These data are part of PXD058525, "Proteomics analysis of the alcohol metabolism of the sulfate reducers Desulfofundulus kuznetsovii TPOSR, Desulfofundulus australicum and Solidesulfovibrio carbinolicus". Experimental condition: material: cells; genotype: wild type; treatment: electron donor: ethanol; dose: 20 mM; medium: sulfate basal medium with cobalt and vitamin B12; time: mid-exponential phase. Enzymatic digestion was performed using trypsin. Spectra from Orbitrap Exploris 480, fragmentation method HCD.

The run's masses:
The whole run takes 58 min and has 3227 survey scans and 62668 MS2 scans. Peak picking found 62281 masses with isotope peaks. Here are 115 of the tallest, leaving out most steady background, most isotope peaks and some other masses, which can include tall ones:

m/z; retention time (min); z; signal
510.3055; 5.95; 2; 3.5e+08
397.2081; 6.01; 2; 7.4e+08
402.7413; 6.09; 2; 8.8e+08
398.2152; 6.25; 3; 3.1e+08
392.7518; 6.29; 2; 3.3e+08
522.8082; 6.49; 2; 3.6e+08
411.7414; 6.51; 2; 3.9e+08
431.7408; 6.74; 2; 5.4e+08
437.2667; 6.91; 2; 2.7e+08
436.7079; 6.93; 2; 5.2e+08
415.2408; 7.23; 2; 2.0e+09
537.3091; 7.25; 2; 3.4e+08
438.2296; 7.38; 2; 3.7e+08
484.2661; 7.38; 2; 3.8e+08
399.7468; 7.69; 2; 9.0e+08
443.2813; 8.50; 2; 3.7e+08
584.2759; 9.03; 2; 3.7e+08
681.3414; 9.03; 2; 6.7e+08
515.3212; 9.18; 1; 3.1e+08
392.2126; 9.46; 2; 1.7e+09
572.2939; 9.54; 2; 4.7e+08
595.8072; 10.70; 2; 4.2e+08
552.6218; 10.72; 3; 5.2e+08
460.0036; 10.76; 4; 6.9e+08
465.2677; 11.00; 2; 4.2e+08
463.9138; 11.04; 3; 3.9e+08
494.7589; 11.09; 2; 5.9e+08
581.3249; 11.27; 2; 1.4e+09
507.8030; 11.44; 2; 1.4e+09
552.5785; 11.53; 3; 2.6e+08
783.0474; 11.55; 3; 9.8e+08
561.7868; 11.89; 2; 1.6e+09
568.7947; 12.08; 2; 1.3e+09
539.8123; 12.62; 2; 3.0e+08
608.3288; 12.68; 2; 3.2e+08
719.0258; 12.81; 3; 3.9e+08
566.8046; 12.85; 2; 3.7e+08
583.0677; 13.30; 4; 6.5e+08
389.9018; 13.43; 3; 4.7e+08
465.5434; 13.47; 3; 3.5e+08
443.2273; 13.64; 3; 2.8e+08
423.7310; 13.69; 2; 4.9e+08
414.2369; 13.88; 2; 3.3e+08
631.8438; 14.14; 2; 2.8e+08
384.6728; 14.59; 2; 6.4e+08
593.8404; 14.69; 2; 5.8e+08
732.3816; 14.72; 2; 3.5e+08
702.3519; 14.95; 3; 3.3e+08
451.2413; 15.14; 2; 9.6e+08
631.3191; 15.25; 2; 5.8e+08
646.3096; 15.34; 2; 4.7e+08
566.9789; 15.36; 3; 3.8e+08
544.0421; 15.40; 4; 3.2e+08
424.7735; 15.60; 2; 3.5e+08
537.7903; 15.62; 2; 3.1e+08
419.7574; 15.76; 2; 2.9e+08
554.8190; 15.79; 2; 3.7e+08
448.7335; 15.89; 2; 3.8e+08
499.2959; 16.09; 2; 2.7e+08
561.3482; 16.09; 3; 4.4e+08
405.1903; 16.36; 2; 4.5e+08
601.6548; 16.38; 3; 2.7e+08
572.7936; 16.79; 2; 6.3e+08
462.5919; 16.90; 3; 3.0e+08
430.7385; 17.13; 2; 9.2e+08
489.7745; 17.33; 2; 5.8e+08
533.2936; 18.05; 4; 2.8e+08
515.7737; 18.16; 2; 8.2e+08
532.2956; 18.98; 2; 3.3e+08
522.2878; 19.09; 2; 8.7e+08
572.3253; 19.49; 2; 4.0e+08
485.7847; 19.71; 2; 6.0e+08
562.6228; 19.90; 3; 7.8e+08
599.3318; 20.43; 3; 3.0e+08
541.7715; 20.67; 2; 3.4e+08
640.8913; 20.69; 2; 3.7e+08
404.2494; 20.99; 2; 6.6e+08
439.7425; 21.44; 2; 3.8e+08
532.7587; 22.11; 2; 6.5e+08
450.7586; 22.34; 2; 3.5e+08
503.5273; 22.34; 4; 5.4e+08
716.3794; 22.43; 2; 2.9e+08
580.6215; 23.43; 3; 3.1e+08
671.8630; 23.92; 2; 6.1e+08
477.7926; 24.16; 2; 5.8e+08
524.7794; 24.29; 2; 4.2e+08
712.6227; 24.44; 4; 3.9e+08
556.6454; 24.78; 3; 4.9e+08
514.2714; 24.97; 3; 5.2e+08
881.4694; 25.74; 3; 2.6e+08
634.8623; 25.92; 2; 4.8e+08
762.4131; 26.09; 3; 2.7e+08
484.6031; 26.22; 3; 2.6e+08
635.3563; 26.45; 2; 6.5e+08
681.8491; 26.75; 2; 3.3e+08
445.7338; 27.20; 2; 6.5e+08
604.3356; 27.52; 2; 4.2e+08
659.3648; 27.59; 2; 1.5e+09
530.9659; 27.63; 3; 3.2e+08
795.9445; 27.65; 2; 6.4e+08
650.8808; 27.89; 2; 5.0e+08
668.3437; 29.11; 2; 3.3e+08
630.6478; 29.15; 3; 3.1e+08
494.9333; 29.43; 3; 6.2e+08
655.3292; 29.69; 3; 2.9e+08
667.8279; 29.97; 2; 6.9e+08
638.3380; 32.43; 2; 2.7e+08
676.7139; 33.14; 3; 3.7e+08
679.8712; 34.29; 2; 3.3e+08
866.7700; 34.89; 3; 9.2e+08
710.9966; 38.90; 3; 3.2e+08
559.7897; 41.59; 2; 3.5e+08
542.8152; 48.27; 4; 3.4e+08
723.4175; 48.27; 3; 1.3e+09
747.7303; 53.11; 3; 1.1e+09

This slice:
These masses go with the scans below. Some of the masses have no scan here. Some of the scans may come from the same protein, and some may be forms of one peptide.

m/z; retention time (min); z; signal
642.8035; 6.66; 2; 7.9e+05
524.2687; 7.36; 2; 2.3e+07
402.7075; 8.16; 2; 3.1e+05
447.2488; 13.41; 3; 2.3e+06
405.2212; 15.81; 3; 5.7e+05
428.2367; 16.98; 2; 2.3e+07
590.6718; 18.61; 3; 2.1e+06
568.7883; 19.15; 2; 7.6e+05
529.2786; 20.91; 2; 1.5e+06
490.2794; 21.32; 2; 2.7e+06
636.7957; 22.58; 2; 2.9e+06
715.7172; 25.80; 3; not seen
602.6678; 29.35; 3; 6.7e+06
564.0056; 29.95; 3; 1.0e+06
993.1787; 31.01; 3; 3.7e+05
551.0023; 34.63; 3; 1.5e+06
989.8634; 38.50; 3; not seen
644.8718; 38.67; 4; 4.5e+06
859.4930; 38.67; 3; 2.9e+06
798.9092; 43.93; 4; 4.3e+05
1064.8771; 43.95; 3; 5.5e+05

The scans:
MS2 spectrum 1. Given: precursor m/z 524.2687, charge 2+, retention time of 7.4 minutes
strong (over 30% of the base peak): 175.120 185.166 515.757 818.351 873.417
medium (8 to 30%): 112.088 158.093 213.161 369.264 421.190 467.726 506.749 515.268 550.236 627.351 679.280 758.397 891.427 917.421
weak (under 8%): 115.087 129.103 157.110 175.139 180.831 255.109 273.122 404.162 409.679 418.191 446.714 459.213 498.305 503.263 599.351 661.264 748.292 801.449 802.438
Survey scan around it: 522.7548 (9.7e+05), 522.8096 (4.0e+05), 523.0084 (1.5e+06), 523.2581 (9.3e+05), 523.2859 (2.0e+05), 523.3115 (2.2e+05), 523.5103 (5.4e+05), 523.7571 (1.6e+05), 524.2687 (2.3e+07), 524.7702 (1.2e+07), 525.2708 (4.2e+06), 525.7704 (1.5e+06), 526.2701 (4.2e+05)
Fragment annotation:
y1 +R 175.12
y3 +MD 421.19
y4 +E 550.24
y5 +E 679.28
y6^2 +R 418.19
y7^2 +V 467.73
b2 +IV 213.16
b3 +R 369.26
b4 +E 498.31
b5 +E 627.35
b6 +M 758.40
b7 +D 873.42
y1-H2O 157.11
y1-NH3 158.09
y2-NH3 273.12
y3-NH3 404.16
y5-H2O 661.26
y6-NH3 818.35
y6-NH3^2 409.68
y7-NH3 917.42
y7-NH3^2 459.21
a2 185.17
a5 599.35
p-H2O^2 515.27
p-NH3^2 515.76
imm. R-NH3 112.09
Peptide call: IVREEMDR - 99%
Protein: Proline--tRNA ligase (proS, A0A4P6HQB2, Solidesulfovibrio carbinolicus)

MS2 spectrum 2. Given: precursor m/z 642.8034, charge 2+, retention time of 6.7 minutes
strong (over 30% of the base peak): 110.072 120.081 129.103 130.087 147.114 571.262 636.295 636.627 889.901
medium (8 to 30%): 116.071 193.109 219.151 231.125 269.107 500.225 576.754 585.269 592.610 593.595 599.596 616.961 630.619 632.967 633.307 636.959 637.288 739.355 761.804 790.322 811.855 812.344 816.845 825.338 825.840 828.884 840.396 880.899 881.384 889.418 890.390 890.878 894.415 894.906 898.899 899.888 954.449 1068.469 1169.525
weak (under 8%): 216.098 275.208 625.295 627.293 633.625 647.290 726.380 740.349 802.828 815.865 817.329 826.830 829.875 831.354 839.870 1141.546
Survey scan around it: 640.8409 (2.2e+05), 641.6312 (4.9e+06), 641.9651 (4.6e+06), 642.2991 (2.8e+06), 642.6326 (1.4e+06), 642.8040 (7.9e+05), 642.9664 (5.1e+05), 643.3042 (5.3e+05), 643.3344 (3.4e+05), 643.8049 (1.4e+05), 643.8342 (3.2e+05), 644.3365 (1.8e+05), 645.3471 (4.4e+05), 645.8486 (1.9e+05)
Fragment annotation:
y1 +P 116.07
b5 500.23
b6 +A 571.26
b8 +PA 739.36
b9 +T 840.40
b10 +N 954.45
b11 +N 1068.47
b12 +T 1169.53
b12^2 585.27
b12-NH3^2 576.75
a12 1141.55
Peptide call: RGGNDAPATNNTP - 90%
Protein: tRNA pseudouridine synthase B (truB, A0A4P6HK64, Solidesulfovibrio carbinolicus)

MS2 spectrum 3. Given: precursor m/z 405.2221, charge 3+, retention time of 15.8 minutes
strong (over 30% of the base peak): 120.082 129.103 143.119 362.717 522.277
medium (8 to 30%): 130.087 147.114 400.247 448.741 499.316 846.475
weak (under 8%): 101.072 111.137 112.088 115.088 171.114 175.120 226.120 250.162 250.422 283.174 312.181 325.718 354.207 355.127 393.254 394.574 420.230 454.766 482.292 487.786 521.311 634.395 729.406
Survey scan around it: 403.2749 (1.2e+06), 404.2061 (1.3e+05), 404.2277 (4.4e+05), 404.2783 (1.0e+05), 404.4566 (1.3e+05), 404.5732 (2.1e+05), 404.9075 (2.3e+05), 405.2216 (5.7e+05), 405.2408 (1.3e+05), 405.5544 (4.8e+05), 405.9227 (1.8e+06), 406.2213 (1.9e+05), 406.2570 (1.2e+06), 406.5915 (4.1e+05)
Fragment annotation:
y1 +R 175.12
y4 +PAR 499.32
y4^2 250.16
y6^2 +PQ 362.72
y7^2 +D 420.23
y8^2 +G 448.74
y9^2 +F 522.28
b2 +GL 171.11
y4-NH3 482.29
y6-NH3^2 354.21
a2 143.12
PQ internal 226.12
imm. Q 101.07
imm. R-NH3 112.09
imm. F 120.08
Peptide call: GLFGDPQPARR - 99%
Protein: tRNA pseudouridine synthase B (truB, A0A4P6HK64, Solidesulfovibrio carbinolicus)

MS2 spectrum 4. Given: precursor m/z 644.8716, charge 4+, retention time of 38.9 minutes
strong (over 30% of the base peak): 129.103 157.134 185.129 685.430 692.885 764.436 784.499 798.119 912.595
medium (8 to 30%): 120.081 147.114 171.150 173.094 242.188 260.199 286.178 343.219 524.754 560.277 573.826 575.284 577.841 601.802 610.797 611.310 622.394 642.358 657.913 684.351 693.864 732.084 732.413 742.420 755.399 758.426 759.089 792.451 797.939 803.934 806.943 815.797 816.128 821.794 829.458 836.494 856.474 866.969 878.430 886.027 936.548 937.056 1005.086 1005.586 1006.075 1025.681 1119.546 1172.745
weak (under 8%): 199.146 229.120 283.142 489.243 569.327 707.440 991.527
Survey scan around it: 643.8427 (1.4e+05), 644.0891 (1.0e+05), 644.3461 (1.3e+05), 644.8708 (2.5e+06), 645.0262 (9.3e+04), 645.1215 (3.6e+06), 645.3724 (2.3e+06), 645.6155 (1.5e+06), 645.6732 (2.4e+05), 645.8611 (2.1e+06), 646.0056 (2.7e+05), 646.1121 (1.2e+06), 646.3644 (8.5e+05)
Fragment annotation:
y1 +K 147.11
y2 +I 260.20
y7 685.43
y7^2 343.22
y8 +V 784.50
y9 +K 912.60
y10 +L 1025.68
y11 +F 1172.75
y12^2 +A 622.39
y13^2 +A 657.91
y16^2 +EEV 836.49
y17^2 +V 886.03
y18^2 +T 936.55
y19^2 +H 1005.09
y21^3 +GQ 732.08
y22^3 +P 764.44
y23^3 +T 798.12
y24^3 +A 821.79
b2 +IA 185.13
b3 +T 286.18
y1-H2O 129.10
y2-H2O 242.19
b14-H2O^2 693.86
a2 157.13
AT internal 173.09
VE internal 229.12
PGQ internal 283.14
imm. F 120.08
y21^3 13C 732.41
y18^2 13C 937.06
y19^2 13C 1005.59
Peptide call: IATPGQHTVEEVAAFLKVPAASVIK - 99%
Protein: Proline--tRNA ligase (proS, A0A4P6HQB2, Solidesulfovibrio carbinolicus)

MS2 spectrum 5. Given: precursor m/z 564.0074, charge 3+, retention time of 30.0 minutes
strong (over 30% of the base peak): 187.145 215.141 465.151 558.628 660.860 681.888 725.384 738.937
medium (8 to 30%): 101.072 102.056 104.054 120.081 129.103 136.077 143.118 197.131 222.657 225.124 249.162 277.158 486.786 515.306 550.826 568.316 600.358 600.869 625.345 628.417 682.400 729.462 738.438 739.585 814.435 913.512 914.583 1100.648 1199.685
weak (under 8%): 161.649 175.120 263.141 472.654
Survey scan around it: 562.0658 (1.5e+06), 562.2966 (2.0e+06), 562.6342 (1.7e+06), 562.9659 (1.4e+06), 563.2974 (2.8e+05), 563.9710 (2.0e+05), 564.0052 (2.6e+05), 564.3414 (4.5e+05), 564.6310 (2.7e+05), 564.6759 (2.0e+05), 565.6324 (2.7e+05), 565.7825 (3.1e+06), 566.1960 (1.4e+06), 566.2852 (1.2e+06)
Fragment annotation:
y1 +R 175.12
y6 628.42
y7 +T 729.46
y9 +GK 914.58
y10^2 +D 515.31
y11 +A 1100.65
y11^2 550.83
y12^2 +V 600.36
y13^2 +Y 681.89
y14^2 +L 738.44
b2 +TL 215.14
b2-H2O 197.13
a2 187.15
LY-CO internal 249.16
YV internal 263.14
LY internal 277.16
imm. Y 136.08
y14^2 13C 738.94
Peptide call: TLLYVADGKTVAALVR - 99%
Protein: Proline--tRNA ligase (proS, A0A4P6HQB2, Solidesulfovibrio carbinolicus)

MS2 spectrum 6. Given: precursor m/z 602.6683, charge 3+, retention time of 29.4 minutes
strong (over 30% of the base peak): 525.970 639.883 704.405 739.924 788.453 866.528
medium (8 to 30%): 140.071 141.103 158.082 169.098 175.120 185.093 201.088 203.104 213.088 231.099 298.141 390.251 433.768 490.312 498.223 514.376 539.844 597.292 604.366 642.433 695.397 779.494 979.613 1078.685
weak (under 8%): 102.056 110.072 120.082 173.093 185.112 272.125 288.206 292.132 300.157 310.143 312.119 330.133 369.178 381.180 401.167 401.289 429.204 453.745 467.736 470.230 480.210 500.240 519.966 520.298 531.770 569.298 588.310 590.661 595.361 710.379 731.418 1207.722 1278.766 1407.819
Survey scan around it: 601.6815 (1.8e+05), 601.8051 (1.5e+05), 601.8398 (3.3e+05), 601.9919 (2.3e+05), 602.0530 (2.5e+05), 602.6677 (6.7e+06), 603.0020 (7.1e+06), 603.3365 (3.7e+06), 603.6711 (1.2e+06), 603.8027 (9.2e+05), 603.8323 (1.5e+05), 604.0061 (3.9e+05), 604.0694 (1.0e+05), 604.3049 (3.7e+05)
Fragment annotation:
y1 +R 175.12
y2 +L 288.21
y3 +L 401.29
y4 +L 514.38
y5 +Q 642.43
y6 +H 779.49
y6^2 390.25
y7 +S 866.53
y7^2 433.77
y8 +I 979.61
y8^2 490.31
y9 +V 1078.69
y9^2 539.84
y10 +E 1207.72
y10^2 604.37
y11 +A 1278.77
y11^2 639.88
y12 +E 1407.82
y12^2 704.41
y13^2 +A 739.92
y14^2 +P 788.45
y14^3 525.97
b2 +ET 231.10
y10-H2O^2 595.36
y12-H2O^2 695.40
y13-NH3^2 731.42
b2-H2O 213.09
b3-H2O 310.14
b4-H2O 381.18
a1 102.06
a2 203.10
a3 300.16
PA-CO internal 141.10
PA internal 169.10
AE-CO internal 173.09
AE internal 201.09
AEA internal 272.13
PAE internal 298.14
EAE-H2O internal 312.12
EAE internal 330.13
PAEA internal 369.18
AEAE internal 401.17
EAEV internal 429.20
PAEAE internal 498.22
PAEAEV internal 597.29
imm. H 110.07
Peptide call: ETPAEAEVISHQLLLR - 99%
Protein: Proline--tRNA ligase (proS, A0A4P6HQB2, Solidesulfovibrio carbinolicus)

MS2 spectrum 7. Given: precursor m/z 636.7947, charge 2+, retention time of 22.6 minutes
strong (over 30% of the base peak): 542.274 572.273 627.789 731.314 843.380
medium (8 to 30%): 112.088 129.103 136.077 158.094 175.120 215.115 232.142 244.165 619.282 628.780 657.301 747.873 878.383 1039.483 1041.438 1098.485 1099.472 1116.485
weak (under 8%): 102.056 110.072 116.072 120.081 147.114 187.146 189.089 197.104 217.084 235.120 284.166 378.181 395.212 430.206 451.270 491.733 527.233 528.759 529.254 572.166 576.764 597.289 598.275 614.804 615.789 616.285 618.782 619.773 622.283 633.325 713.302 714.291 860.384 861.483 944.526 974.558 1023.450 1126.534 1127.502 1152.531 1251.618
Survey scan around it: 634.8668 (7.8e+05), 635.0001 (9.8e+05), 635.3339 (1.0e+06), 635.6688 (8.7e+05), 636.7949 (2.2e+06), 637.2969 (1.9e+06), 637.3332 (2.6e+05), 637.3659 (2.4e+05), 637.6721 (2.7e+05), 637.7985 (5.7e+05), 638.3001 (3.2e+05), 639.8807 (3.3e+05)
Fragment annotation:
y1 +R 175.12
y2 +G 232.14
y4 +FY 542.27
y5 +D 657.30
y6 +W 843.38
y8^2 +GR 528.76
y9^2 +S 572.27
b2 +ES 217.08
b4 +GR 430.21
b5 +W 616.29
b6 +D 731.31
b7 +F 878.38
b8 +Y 1041.44
y1-NH3 158.09
y2-NH3 215.12
y3-NH3 378.18
y7-NH3^2 491.73
y8-NH3 1039.48
b5-H2O 598.28
b6-H2O 713.30
b6-NH3 714.29
a1 102.06
a2 189.09
p-H2O^2 627.79
imm. R-NH3 112.09
imm. F 120.08
imm. Y 136.08
Peptide call: ESGRWDFYGR - 99%
Protein: Proline--tRNA ligase (proS, A0A4P6HQB2, Solidesulfovibrio carbinolicus)

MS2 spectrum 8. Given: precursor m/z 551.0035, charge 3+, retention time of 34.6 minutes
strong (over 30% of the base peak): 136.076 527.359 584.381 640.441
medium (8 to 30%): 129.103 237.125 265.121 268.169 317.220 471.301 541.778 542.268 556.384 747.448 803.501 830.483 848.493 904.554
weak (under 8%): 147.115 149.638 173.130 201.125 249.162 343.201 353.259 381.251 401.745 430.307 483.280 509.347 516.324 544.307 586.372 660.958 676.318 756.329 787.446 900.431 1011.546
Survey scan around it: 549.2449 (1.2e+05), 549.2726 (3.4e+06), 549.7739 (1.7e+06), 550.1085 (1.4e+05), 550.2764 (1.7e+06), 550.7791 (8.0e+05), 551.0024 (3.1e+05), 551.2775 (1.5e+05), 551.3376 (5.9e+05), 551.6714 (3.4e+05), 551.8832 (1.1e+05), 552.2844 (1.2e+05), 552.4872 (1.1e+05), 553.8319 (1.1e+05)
Fragment annotation:
y1 +K 147.12
y3 +GL 317.22
y4 +L 430.31
y5 +P 527.36
y6 +L 640.44
y7 +Y 803.50
y8 +T 904.55
b5 471.30
b6 +I 584.38
b7 +Y 747.45
b8 +T 848.49
b9 +Y 1011.55
y1-H2O 129.10
b8-H2O 830.48
a6 556.38
YT-CO internal 237.13
YT internal 265.12
PLG internal 268.17
LTAG internal 343.20
LPLG internal 381.25
imm. Y 136.08
Peptide call: KLTAGIYTYLPLGLK - 99%
Protein: Proline--tRNA ligase (proS, A0A4P6HQB2, Solidesulfovibrio carbinolicus)

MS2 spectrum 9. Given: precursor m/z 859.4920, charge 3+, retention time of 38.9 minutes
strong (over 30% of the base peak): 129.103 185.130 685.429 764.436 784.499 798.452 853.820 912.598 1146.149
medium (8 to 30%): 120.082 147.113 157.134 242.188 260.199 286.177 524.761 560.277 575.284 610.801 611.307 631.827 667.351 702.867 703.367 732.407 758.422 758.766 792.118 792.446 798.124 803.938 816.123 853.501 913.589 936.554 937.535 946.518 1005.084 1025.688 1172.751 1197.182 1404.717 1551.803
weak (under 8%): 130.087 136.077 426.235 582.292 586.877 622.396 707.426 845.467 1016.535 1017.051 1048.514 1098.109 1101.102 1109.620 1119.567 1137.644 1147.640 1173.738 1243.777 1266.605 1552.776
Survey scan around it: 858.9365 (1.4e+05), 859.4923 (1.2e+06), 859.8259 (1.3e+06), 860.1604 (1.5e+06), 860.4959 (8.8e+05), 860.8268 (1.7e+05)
Same neutral mass as scan 4, at another charge and at about the same time. The peaks in common include that scan's y8, y9, y10, y11, y12^2, y18^2, y19^2 and y22^3.
Fragment annotation:
y1 +K 147.11
y2 +I 260.20
y7 685.43
y8 +V 784.50
y9 +K 912.60
y10 +L 1025.69
y11 +F 1172.75
y11^2 586.88
y12 +A 1243.78
y12^2 622.40
y18^2 936.55
y19^2 +H 1005.08
y22^2 +PGQ 1146.15
y22^3 764.44
b2 +IA 185.13
b3 +T 286.18
b11^2 582.29
b12^2 +V 631.83
b13^2 +A 667.35
b14 +A 1404.72
b14^2 702.87
b15 +F 1551.80
b18^2 +LKV 946.52
b22^2 1109.62
y1-H2O 129.10
y1-NH3 130.09
y2-H2O 242.19
y22-NH3^2 1137.64
b10-H2O 1016.54
b22-NH3^2 1101.10
a2 157.13
p-H2O^3 853.50
p-NH3^3 853.82
PAASV internal 426.24
imm. F 120.08
b14^2 13C 703.37
Peptide call: IATPGQHTVEEVAAFLKVPAASVIK - 99%
Protein: Proline--tRNA ligase (proS, A0A4P6HQB2, Solidesulfovibrio carbinolicus)

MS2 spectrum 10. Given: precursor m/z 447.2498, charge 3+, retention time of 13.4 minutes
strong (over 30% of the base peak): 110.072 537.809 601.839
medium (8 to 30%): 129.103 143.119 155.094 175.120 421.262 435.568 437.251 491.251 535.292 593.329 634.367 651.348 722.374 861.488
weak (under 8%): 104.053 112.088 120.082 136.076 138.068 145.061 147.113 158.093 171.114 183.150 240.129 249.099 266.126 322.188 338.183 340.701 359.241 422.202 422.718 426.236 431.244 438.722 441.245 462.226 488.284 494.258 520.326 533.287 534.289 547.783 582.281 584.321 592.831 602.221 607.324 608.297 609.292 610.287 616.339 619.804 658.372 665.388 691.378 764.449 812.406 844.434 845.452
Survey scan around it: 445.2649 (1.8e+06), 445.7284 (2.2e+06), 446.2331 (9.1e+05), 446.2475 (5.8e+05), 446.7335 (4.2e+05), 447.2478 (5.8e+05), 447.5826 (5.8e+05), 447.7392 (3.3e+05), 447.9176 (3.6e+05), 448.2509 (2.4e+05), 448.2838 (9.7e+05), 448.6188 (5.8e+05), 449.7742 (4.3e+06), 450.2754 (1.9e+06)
Fragment annotation:
y1 +R 175.12
y3 +LA 359.24
y4 +E 488.28
y5 +Y 651.35
y7 +PL 861.49
y7^2 431.24
y9^2 +GR 537.81
y10^2 +Q 601.84
b2 +HQ 266.13
b4^2 +GR 240.13
b8^2 491.25
y1-NH3 158.09
y10-H2O^2 592.83
y10-NH3^2 593.33
b2-NH3 249.10
b4-NH3 462.23
p-H2O^3 441.25
PLYEL internal 616.34
imm. H 110.07
imm. R-NH3 112.09
imm. Y 136.08
Peptide call: HQGRPLYELAR - 99%
Protein: tRNA pseudouridine synthase B (truB, A0A4P6HK64, Solidesulfovibrio carbinolicus)

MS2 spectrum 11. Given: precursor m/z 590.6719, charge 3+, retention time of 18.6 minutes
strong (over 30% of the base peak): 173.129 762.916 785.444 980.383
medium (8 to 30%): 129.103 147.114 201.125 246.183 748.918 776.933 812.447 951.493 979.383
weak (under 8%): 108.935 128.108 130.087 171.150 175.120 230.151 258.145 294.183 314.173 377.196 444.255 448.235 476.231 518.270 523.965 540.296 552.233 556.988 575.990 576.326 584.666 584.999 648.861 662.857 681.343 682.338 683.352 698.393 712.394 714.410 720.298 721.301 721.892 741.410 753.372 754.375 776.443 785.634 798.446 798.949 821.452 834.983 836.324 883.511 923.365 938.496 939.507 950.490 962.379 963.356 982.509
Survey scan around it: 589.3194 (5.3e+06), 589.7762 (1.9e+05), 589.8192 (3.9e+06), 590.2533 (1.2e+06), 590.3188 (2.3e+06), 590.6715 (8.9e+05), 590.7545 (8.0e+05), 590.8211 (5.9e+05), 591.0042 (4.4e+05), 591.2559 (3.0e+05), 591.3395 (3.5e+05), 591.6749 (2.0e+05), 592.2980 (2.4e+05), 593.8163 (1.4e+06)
Fragment annotation:
y1 +K 147.11
y2 +V 246.18
y7^2 444.26
y12^2 714.41
y14^2 +AA 785.44
y14^3 523.97
y15^2 +V 834.98
y15^3 556.99
b2 +TV 201.13
b9 883.51
b13^2 698.39
b14^2 +E 762.92
b15^2 +V 812.45
y1-H2O 129.10
y1-NH3 130.09
y11-H2O^2 648.86
y13-NH3^2 741.41
y14-H2O^2 776.44
y14-NH3^2 776.93
a2 173.13
p-H2O^3 584.67
p-NH3^3 585.00
Peptide call: TVAALVRGDRELNEVK - 90%
Protein: Proline--tRNA ligase (proS, A0A4P6HQB2, Solidesulfovibrio carbinolicus)
Likely co-fragmented peptide: SIGSDEDWDR/2 at m/z 590.25, with y1 175.12, b3 258.15, y3 476.23, y5 720.30, y8 979.38

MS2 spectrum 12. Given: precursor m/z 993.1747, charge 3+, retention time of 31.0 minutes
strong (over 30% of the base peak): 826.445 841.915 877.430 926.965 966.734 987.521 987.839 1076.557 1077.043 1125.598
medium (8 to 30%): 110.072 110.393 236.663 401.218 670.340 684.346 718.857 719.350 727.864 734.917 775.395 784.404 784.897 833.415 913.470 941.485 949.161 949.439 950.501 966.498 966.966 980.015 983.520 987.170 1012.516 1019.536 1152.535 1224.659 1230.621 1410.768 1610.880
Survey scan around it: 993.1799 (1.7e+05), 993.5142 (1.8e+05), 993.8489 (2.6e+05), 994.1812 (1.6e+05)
Fragment annotation:
y3 +PER 401.22
y7 826.45
y8 +D 941.49
y9 +A 1012.52
y10 +L 1125.60
y11 +V 1224.66
y15 1610.88
b11 1230.62
b12^2 +H 684.35
b13^2 +S 727.86
b14^2 +L 784.40
b15^2 +D 841.92
b16^2 +A 877.43
b17^2 +V 926.97
b18^2 +L 983.52
b20^2 +AD 1076.56
b13-H2O^2 718.86
b13-NH3^2 719.35
b14-H2O^2 775.40
b15-NH3^2 833.42
p-H2O^3 987.17
p-NH3^3 987.52
imm. H 110.07
Peptide call: EESRPFALTQAHSLDAVLADPQSLPER - 90%
Protein: tRNA pseudouridine synthase B (truB, A0A4P6HK64, Solidesulfovibrio carbinolicus)

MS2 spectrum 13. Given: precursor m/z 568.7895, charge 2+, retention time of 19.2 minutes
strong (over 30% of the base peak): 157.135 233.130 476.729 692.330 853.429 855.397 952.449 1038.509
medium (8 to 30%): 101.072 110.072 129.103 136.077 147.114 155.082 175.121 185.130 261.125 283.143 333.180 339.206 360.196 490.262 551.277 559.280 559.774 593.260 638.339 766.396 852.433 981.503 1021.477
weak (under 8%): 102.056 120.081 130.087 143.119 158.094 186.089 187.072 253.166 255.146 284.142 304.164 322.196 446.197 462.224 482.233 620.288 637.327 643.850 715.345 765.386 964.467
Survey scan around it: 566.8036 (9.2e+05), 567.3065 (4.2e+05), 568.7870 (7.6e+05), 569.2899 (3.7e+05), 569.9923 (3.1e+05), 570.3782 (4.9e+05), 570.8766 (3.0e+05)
Fragment annotation:
y1 +K 147.11
y3 +GE 333.18
y4 +E 462.22
y5 +M 593.26
y6 +V 692.33
y7 +Y 855.40
y8 +P 952.45
y8^2 476.73
b2 +IA 185.13
y1-H2O 129.10
y1-NH3 130.09
a2 157.14
EG internal 187.07
PY-CO internal 233.13
PY internal 261.13
PYV internal 360.20
imm. E 102.06
imm. Y 136.08
Peptide call: IAPYVMEGEK - 99%
Protein: tRNA pseudouridine synthase B (truB, A0A4P6HK64, Solidesulfovibrio carbinolicus)

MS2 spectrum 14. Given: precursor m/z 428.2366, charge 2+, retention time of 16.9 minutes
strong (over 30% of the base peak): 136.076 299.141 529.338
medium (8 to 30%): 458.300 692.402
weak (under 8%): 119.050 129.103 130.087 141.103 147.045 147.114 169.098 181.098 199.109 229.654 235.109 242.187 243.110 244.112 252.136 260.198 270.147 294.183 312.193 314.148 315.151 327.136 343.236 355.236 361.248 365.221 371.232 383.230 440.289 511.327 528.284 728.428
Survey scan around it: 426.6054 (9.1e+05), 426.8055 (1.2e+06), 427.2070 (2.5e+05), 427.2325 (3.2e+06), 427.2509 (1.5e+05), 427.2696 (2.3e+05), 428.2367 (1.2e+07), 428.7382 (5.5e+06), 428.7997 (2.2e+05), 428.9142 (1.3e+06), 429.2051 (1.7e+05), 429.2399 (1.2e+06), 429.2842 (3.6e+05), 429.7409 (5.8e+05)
Fragment annotation:
y1 +K 147.11
y2 +L 260.20
y3 +T 361.25
y4 +P 458.30
y4^2 229.65
y5 +A 529.34
y6 +Y 692.40
b2 +YY 327.14
y1-H2O 129.10
y1-NH3 130.09
y2-H2O 242.19
y3-H2O 343.24
y4-H2O 440.29
y5-H2O 511.33
a2 299.14
AP-CO internal 141.10
AP internal 169.10
PT-H2O internal 181.10
PT internal 199.11
YA internal 235.11
APT-H2O internal 252.14
APT internal 270.15
PTL-H2O internal 294.18
PTL internal 312.19
APTL internal 383.23
imm. Y 136.08
Peptide call: YYAPTLK - 99%
Protein: Proline--tRNA ligase (proS, A0A4P6HQB2, Solidesulfovibrio carbinolicus)

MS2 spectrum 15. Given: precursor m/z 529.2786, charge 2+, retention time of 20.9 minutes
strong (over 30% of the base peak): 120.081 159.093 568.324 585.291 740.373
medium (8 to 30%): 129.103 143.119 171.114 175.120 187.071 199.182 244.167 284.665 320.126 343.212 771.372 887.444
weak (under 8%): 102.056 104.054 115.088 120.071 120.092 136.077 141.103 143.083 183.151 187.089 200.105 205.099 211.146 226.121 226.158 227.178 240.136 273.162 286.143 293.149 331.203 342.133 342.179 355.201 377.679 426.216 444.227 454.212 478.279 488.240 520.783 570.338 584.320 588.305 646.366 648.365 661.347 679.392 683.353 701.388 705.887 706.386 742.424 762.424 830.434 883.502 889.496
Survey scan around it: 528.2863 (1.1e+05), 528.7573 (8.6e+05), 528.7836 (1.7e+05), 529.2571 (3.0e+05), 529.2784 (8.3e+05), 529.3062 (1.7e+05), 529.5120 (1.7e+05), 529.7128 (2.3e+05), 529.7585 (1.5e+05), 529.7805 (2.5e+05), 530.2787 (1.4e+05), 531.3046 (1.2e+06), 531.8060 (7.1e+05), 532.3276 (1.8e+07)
Against scan 3, this peptide measures about 156.10 Da lighter. Recurring here: that scan's b2 and y1. Shifted by that mass, divided by the ion's charge: scan 3's y4 to 343.21 (y3 here), y6^2 to 284.67 (y5^2 here), y7^2 to 342.18 (y6^2 here), y9^2 to 444.23 (y8^2 here).
Fragment annotation:
y1 +R 175.12
y3 +PA 343.21
y5 +PQ 568.32
y5^2 284.67
y6 +D 683.35
y6^2 342.18
y7 +G 740.37
y8 +F 887.44
y8^2 444.23
b2 +GL 171.11
a2 143.12
FG internal 205.10
PQ internal 226.12
FGD internal 320.13
imm. F 120.08
Peptide call: GLFGDPQPAR - 99%
Protein: tRNA pseudouridine synthase B (truB, A0A4P6HK64, Solidesulfovibrio carbinolicus)
Likely co-fragmented peptide: EGVWPDEPK/2 at m/z 528.76, with b2 187.07, y2 244.17, b3 286.14, y4 488.24, y5 585.29, y6 771.37

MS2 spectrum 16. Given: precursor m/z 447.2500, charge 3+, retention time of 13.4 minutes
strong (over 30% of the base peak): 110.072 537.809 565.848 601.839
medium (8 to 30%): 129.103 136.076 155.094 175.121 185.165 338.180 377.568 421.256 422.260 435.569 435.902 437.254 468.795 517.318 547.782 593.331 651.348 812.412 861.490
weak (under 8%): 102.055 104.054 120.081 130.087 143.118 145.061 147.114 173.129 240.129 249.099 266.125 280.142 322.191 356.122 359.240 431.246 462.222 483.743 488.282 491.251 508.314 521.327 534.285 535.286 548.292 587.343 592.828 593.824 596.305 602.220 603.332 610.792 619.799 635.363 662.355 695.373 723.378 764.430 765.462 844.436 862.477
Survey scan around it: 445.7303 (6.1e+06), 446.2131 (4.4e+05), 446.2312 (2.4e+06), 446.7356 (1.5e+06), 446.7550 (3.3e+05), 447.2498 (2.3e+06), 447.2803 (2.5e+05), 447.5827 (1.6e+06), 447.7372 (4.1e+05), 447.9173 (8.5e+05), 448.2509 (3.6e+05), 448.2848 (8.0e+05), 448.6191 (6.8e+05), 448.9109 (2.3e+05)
The same precursor as scan 10 and at about the same time. Shared peaks include scan 10's y1, y3, y4, y5, y7, y7^2, y9^2 and y10^2.
Fragment annotation:
y1 +R 175.12
y3 +LA 359.24
y4 +E 488.28
y5 +Y 651.35
y6 +L 764.43
y7 +P 861.49
y7^2 431.25
y9^2 +GR 537.81
y10^2 +Q 601.84
b2 +HQ 266.13
b4^2 +GR 240.13
b8^2 491.25
b9^2 +L 547.78
y10-H2O^2 592.83
y10-NH3^2 593.33
b2-NH3 249.10
b4-NH3 462.22
b5-NH3^2 280.14
imm. E 102.06
imm. H 110.07
imm. Y 136.08
Peptide call: HQGRPLYELAR - 99%
Protein: tRNA pseudouridine synthase B (truB, A0A4P6HK64, Solidesulfovibrio carbinolicus)

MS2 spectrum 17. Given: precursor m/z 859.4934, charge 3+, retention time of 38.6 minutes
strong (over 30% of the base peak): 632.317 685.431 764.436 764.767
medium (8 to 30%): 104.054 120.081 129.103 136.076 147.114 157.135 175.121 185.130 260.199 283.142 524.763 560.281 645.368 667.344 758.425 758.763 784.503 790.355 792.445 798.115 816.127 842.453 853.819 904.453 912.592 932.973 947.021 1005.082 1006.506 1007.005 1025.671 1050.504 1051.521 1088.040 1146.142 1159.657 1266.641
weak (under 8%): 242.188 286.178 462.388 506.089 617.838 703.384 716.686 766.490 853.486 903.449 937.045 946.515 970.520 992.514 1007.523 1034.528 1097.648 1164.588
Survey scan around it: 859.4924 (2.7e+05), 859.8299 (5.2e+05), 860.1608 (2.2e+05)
The same neutral mass as scan 4, in a different charge state and at about the same time. Recurring here: scan 4's y2, y7, y8, y9, y10, y19^2, y22^3 and y23^3.
Fragment annotation:
y1 +K 147.11
y2 +I 260.20
y7 685.43
y8 +V 784.50
y9 +K 912.59
y10 +L 1025.67
y19^2 1005.08
y22^2 +PGQ 1146.14
y22^3 764.44
y23^3 +T 798.12
b2 +IA 185.13
b3 +T 286.18
b10 1034.53
b13^2 +EVA 667.34
b18^2 946.52
y1-H2O 129.10
y2-H2O 242.19
y8-H2O 766.49
a2 157.14
p-H2O^3 853.49
p-NH3^3 853.82
PGQ internal 283.14
imm. F 120.08
y22^3 13C 764.77
b18^2 13C 947.02
Peptide call: IATPGQHTVEEVAAFLKVPAASVIK - 90%
Protein: Proline--tRNA ligase (proS, A0A4P6HQB2, Solidesulfovibrio carbinolicus)
Likely co-fragmented peptide: GLIGYRDEFLTDTKGTGIMNSIFLGYEEHR/4 at m/z 858.93, with y1 175.12, y6 790.36, b8 904.45, y8 1050.50, b9 1051.52

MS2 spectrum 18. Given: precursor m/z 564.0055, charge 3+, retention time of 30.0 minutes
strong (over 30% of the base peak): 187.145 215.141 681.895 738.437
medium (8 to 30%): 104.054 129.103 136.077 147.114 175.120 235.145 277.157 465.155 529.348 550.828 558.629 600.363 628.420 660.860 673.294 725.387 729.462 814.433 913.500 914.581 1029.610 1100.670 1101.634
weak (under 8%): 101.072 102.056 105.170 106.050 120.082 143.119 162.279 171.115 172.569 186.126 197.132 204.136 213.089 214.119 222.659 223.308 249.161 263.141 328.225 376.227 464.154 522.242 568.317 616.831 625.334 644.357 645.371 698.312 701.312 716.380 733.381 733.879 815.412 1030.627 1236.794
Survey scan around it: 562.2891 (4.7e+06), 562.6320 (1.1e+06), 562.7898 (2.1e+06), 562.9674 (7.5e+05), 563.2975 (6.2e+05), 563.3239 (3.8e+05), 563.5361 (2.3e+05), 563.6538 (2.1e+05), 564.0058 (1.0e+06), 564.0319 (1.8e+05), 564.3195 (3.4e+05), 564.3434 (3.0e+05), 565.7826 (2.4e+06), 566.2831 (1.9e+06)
The same precursor as scan 5 and at about the same time. The peaks in common include that scan's y1, y6, y7, y9, y11^2, y12^2, y13^2 and y14^2.
Fragment annotation:
y1 +R 175.12
y5 529.35
y6 +V 628.42
y7 +T 729.46
y9 +GK 914.58
y10 +D 1029.61
y11^2 +A 550.83
y12^2 +V 600.36
y13^2 +Y 681.90
y14^2 +L 738.44
b2 +TL 215.14
b3 +L 328.23
b2-H2O 197.13
a2 187.15
VA-CO internal 143.12
VA internal 171.12
GK internal 186.13
YV-CO internal 235.15
LY-CO internal 249.16
YV internal 263.14
LY internal 277.16
LYV internal 376.23
imm. Y 136.08
Peptide call: TLLYVADGKTVAALVR - 99%
Protein: Proline--tRNA ligase (proS, A0A4P6HQB2, Solidesulfovibrio carbinolicus)

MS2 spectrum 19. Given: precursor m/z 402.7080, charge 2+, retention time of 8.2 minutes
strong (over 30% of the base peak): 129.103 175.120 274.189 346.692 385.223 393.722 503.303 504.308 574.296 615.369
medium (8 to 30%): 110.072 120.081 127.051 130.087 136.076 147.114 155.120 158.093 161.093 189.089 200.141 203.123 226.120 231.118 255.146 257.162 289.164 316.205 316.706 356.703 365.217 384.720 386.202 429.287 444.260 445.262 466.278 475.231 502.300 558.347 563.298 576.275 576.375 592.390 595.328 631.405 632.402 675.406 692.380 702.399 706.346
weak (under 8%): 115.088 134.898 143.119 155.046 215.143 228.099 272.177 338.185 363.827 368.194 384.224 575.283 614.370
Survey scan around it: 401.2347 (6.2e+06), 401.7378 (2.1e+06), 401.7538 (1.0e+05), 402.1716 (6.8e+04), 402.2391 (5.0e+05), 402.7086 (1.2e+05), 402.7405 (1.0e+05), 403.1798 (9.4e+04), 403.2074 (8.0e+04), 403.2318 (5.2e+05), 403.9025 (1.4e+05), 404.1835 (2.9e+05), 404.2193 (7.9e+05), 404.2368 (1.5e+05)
Fragment annotation:
y1 +R 175.12
y3 +GG 289.16
y5 +AD 475.23
y6 +V 574.30
b2 +VM 231.12
y1-NH3 158.09
a2 203.12
Peptide call: VMVADGGR - 85%
Protein: histidine kinase (C3Y92_00475, A0A4P6HHG9, Solidesulfovibrio carbinolicus)

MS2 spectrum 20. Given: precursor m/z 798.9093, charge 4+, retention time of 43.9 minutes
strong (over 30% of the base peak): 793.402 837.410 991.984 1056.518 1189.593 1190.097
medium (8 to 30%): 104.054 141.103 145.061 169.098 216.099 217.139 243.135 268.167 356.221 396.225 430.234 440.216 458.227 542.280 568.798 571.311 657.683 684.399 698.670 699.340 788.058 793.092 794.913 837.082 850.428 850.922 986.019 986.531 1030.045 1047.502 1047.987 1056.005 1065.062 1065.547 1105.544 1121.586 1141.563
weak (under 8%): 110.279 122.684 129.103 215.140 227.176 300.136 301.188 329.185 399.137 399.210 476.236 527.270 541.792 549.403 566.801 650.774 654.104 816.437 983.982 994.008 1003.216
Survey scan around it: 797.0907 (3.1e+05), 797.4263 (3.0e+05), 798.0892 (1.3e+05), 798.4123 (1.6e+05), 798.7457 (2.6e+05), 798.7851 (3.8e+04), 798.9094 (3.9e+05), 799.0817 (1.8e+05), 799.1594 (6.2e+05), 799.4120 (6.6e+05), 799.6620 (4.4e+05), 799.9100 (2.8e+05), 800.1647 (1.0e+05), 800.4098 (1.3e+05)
Fragment annotation:
y4 542.28
y8 1056.52
y13^2 850.43
y16^2 +PAD 991.98
y17^2 +Q 1056.01
y18^2 +V 1105.54
y20^2 +PA 1189.59
y20^3 793.40
y21^3 +M 837.08
b2 +SG 145.06
b3 +A 216.10
b4 +L 329.19
b5 +E 458.23
b6 +I 571.31
b7 +L 684.40
y17-NH3^2 1047.50
b5-H2O 440.22
a4 301.19
a5 430.23
PA-CO internal 141.10
PA internal 169.10
LE-CO internal 215.14
IL internal 227.18
LE internal 243.14
PAV internal 268.17
LEI internal 356.22
PAVQ internal 396.23
MPAV internal 399.21
imm. M 104.05
y21^3 13C 837.41
y13^2 13C 850.92
y20^2 13C 1190.10
Peptide call: SGALEILMPAVQPADLWKESGRWDFYGR - 90%
Protein: Proline--tRNA ligase (proS, A0A4P6HQB2, Solidesulfovibrio carbinolicus)

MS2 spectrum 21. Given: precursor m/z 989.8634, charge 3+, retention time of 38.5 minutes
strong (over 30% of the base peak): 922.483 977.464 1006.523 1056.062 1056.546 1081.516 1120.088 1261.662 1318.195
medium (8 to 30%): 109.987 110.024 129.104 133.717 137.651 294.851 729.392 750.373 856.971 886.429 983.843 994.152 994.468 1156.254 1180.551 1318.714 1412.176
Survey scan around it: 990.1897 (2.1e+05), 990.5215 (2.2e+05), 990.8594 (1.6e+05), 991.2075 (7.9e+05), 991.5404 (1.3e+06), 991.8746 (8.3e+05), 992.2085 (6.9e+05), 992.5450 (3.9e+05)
Fragment annotation:
y6 729.39
b15^2 856.97
b16^2 +M 922.48
b18^2 +PA 1006.52
b19^2 +V 1056.06
b20^2 +Q 1120.09
b23^2 +PAD 1261.66
b24^2 +L 1318.20
y1-H2O 129.10
p-H2O^3 983.84
Peptide call: IVREEMDRSGALEILMPAVQPADLWK - 60%
Protein: Proline--tRNA ligase (proS, A0A4P6HQB2, Solidesulfovibrio carbinolicus), if the peptide is right

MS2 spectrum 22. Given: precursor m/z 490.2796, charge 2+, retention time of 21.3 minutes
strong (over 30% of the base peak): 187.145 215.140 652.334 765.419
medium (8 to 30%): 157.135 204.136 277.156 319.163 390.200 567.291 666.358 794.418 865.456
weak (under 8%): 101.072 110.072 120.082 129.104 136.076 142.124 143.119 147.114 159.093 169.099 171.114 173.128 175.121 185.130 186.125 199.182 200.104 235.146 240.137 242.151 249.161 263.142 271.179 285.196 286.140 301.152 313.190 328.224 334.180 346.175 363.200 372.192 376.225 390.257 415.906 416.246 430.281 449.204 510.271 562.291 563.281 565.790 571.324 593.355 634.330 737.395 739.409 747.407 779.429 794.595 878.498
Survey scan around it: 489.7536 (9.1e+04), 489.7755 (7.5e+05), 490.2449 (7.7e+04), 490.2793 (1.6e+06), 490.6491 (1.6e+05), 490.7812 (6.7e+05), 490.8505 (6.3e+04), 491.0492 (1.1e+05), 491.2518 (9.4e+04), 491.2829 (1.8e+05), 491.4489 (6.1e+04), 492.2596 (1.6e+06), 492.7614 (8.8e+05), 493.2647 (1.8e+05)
Compared with scan 18, this peptide measures about 710.45 Da lighter. Recurring here: that scan's b2 and b3. Shifted by that mass: that scan's y9 to 204.14 (y2 here), y10 to 319.16 (y3 here).
Fragment annotation:
y1 +K 147.11
y2 +G 204.14
y3 +D 319.16
y4 +A 390.20
y6 +YV 652.33
y7 +L 765.42
y8 +L 878.50
b2 +TL 215.14
b3 +L 328.22
y1-H2O 129.10
y2-H2O 186.13
y3-H2O 301.15
y4-H2O 372.19
y7-H2O 747.41
a2 187.15
VA-CO internal 143.12
VA internal 171.11
YV-CO internal 235.15
LY-CO internal 249.16
YV internal 263.14
LY internal 277.16
VAD internal 286.14
YVA internal 334.18
LYV internal 376.23
YVAD internal 449.20
imm. Y 136.08
Peptide call: TLLYVADGK - 99%
Protein: Proline--tRNA ligase (proS, A0A4P6HQB2, Solidesulfovibrio carbinolicus)
Likely co-fragmented peptide: IAGAVGFSTR/2 at m/z 489.77, with y1 175.12, b2 185.13, b3 242.15, b4 313.19, y3 363.20, y4 510.27, y5 567.29, y6 666.36, y7 737.40, y8 794.42, y9 865.46

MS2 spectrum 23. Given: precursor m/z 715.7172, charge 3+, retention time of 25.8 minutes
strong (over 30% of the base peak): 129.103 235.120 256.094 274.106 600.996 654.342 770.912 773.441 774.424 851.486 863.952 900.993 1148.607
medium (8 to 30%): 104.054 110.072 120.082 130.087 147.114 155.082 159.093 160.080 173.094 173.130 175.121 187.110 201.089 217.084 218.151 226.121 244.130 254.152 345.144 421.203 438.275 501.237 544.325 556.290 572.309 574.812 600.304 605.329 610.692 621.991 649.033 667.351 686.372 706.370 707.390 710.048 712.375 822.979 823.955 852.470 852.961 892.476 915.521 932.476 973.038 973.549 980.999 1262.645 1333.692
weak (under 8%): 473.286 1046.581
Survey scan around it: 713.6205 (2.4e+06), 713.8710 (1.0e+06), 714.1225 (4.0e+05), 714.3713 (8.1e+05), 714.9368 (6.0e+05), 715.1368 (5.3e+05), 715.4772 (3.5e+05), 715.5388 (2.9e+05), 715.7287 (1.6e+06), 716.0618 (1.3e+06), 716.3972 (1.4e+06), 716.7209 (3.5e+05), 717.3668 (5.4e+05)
Fragment annotation:
y1 +R 175.12
y15^2 770.91
y16^2 +W 863.95
y17^2 +H 932.48
y17^3 621.99
y18^2 +P 981.00
y18^3 654.34
b5 605.33
p-NH3^3 710.05
imm. H 110.07
imm. W 159.09
Peptide call: ALPHWPTTTLGPAAADDVRR - 85%
Protein: tRNA pseudouridine synthase B (truB, A0A4P6HK64, Solidesulfovibrio carbinolicus)

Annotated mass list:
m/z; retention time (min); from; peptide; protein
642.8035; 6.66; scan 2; RGGNDAPATNNTP; truB
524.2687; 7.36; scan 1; IVREEMDR; proS
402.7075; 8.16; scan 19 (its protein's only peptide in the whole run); VMVADGGR; histidine kinase (A0A4P6HHG9) (rests on one peptide)
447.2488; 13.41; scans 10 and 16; HQGRPLYELAR; truB
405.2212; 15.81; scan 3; GLFGDPQPARR; truB
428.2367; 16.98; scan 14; YYAPTLK; proS
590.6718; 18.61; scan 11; TVAALVRGDRELNEVK; proS
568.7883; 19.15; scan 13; IAPYVMEGEK; truB
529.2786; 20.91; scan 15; GLFGDPQPAR; truB
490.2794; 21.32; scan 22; TLLYVADGK; proS
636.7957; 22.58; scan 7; ESGRWDFYGR; proS
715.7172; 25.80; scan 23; ALPHWPTTTLGPAAADDVRR; truB
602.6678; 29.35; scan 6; ETPAEAEVISHQLLLR; proS
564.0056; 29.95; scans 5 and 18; TLLYVADGKTVAALVR; proS
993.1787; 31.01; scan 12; EESRPFALTQAHSLDAVLADPQSLPER; truB
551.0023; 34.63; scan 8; KLTAGIYTYLPLGLK; proS
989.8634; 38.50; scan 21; IVREEMDRSGALEILMPAVQPADLWK (uncertain); proS, if the peptide is right
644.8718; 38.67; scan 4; IATPGQHTVEEVAAFLKVPAASVIK; proS
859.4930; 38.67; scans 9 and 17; IATPGQHTVEEVAAFLKVPAASVIK; proS
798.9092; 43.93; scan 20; SGALEILMPAVQPADLWKESGRWDFYGR; proS
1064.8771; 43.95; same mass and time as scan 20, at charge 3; SGALEILMPAVQPADLWKESGRWDFYGR; proS

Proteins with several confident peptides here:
- Scans 1, 4, 5, 6, 7, 8, 9, 11, 14, 17, 18, 20 and 22: 10 peptides of Proline--tRNA ligase (proS, A0A4P6HQB2, Solidesulfovibrio carbinolicus). These scans cover residues 6-28, 34-48, 56-91 and 255-304 of its 575 residues. Scan 21 may belong here too.
- Scans 2, 3, 10, 12, 13, 15, 16 and 23: 7 peptides of tRNA pseudouridine synthase B (truB, A0A4P6HK64, Solidesulfovibrio carbinolicus). These scans cover residues 64-73, 131-141, 203-229, 236-255 and 300-322 of its 322 residues.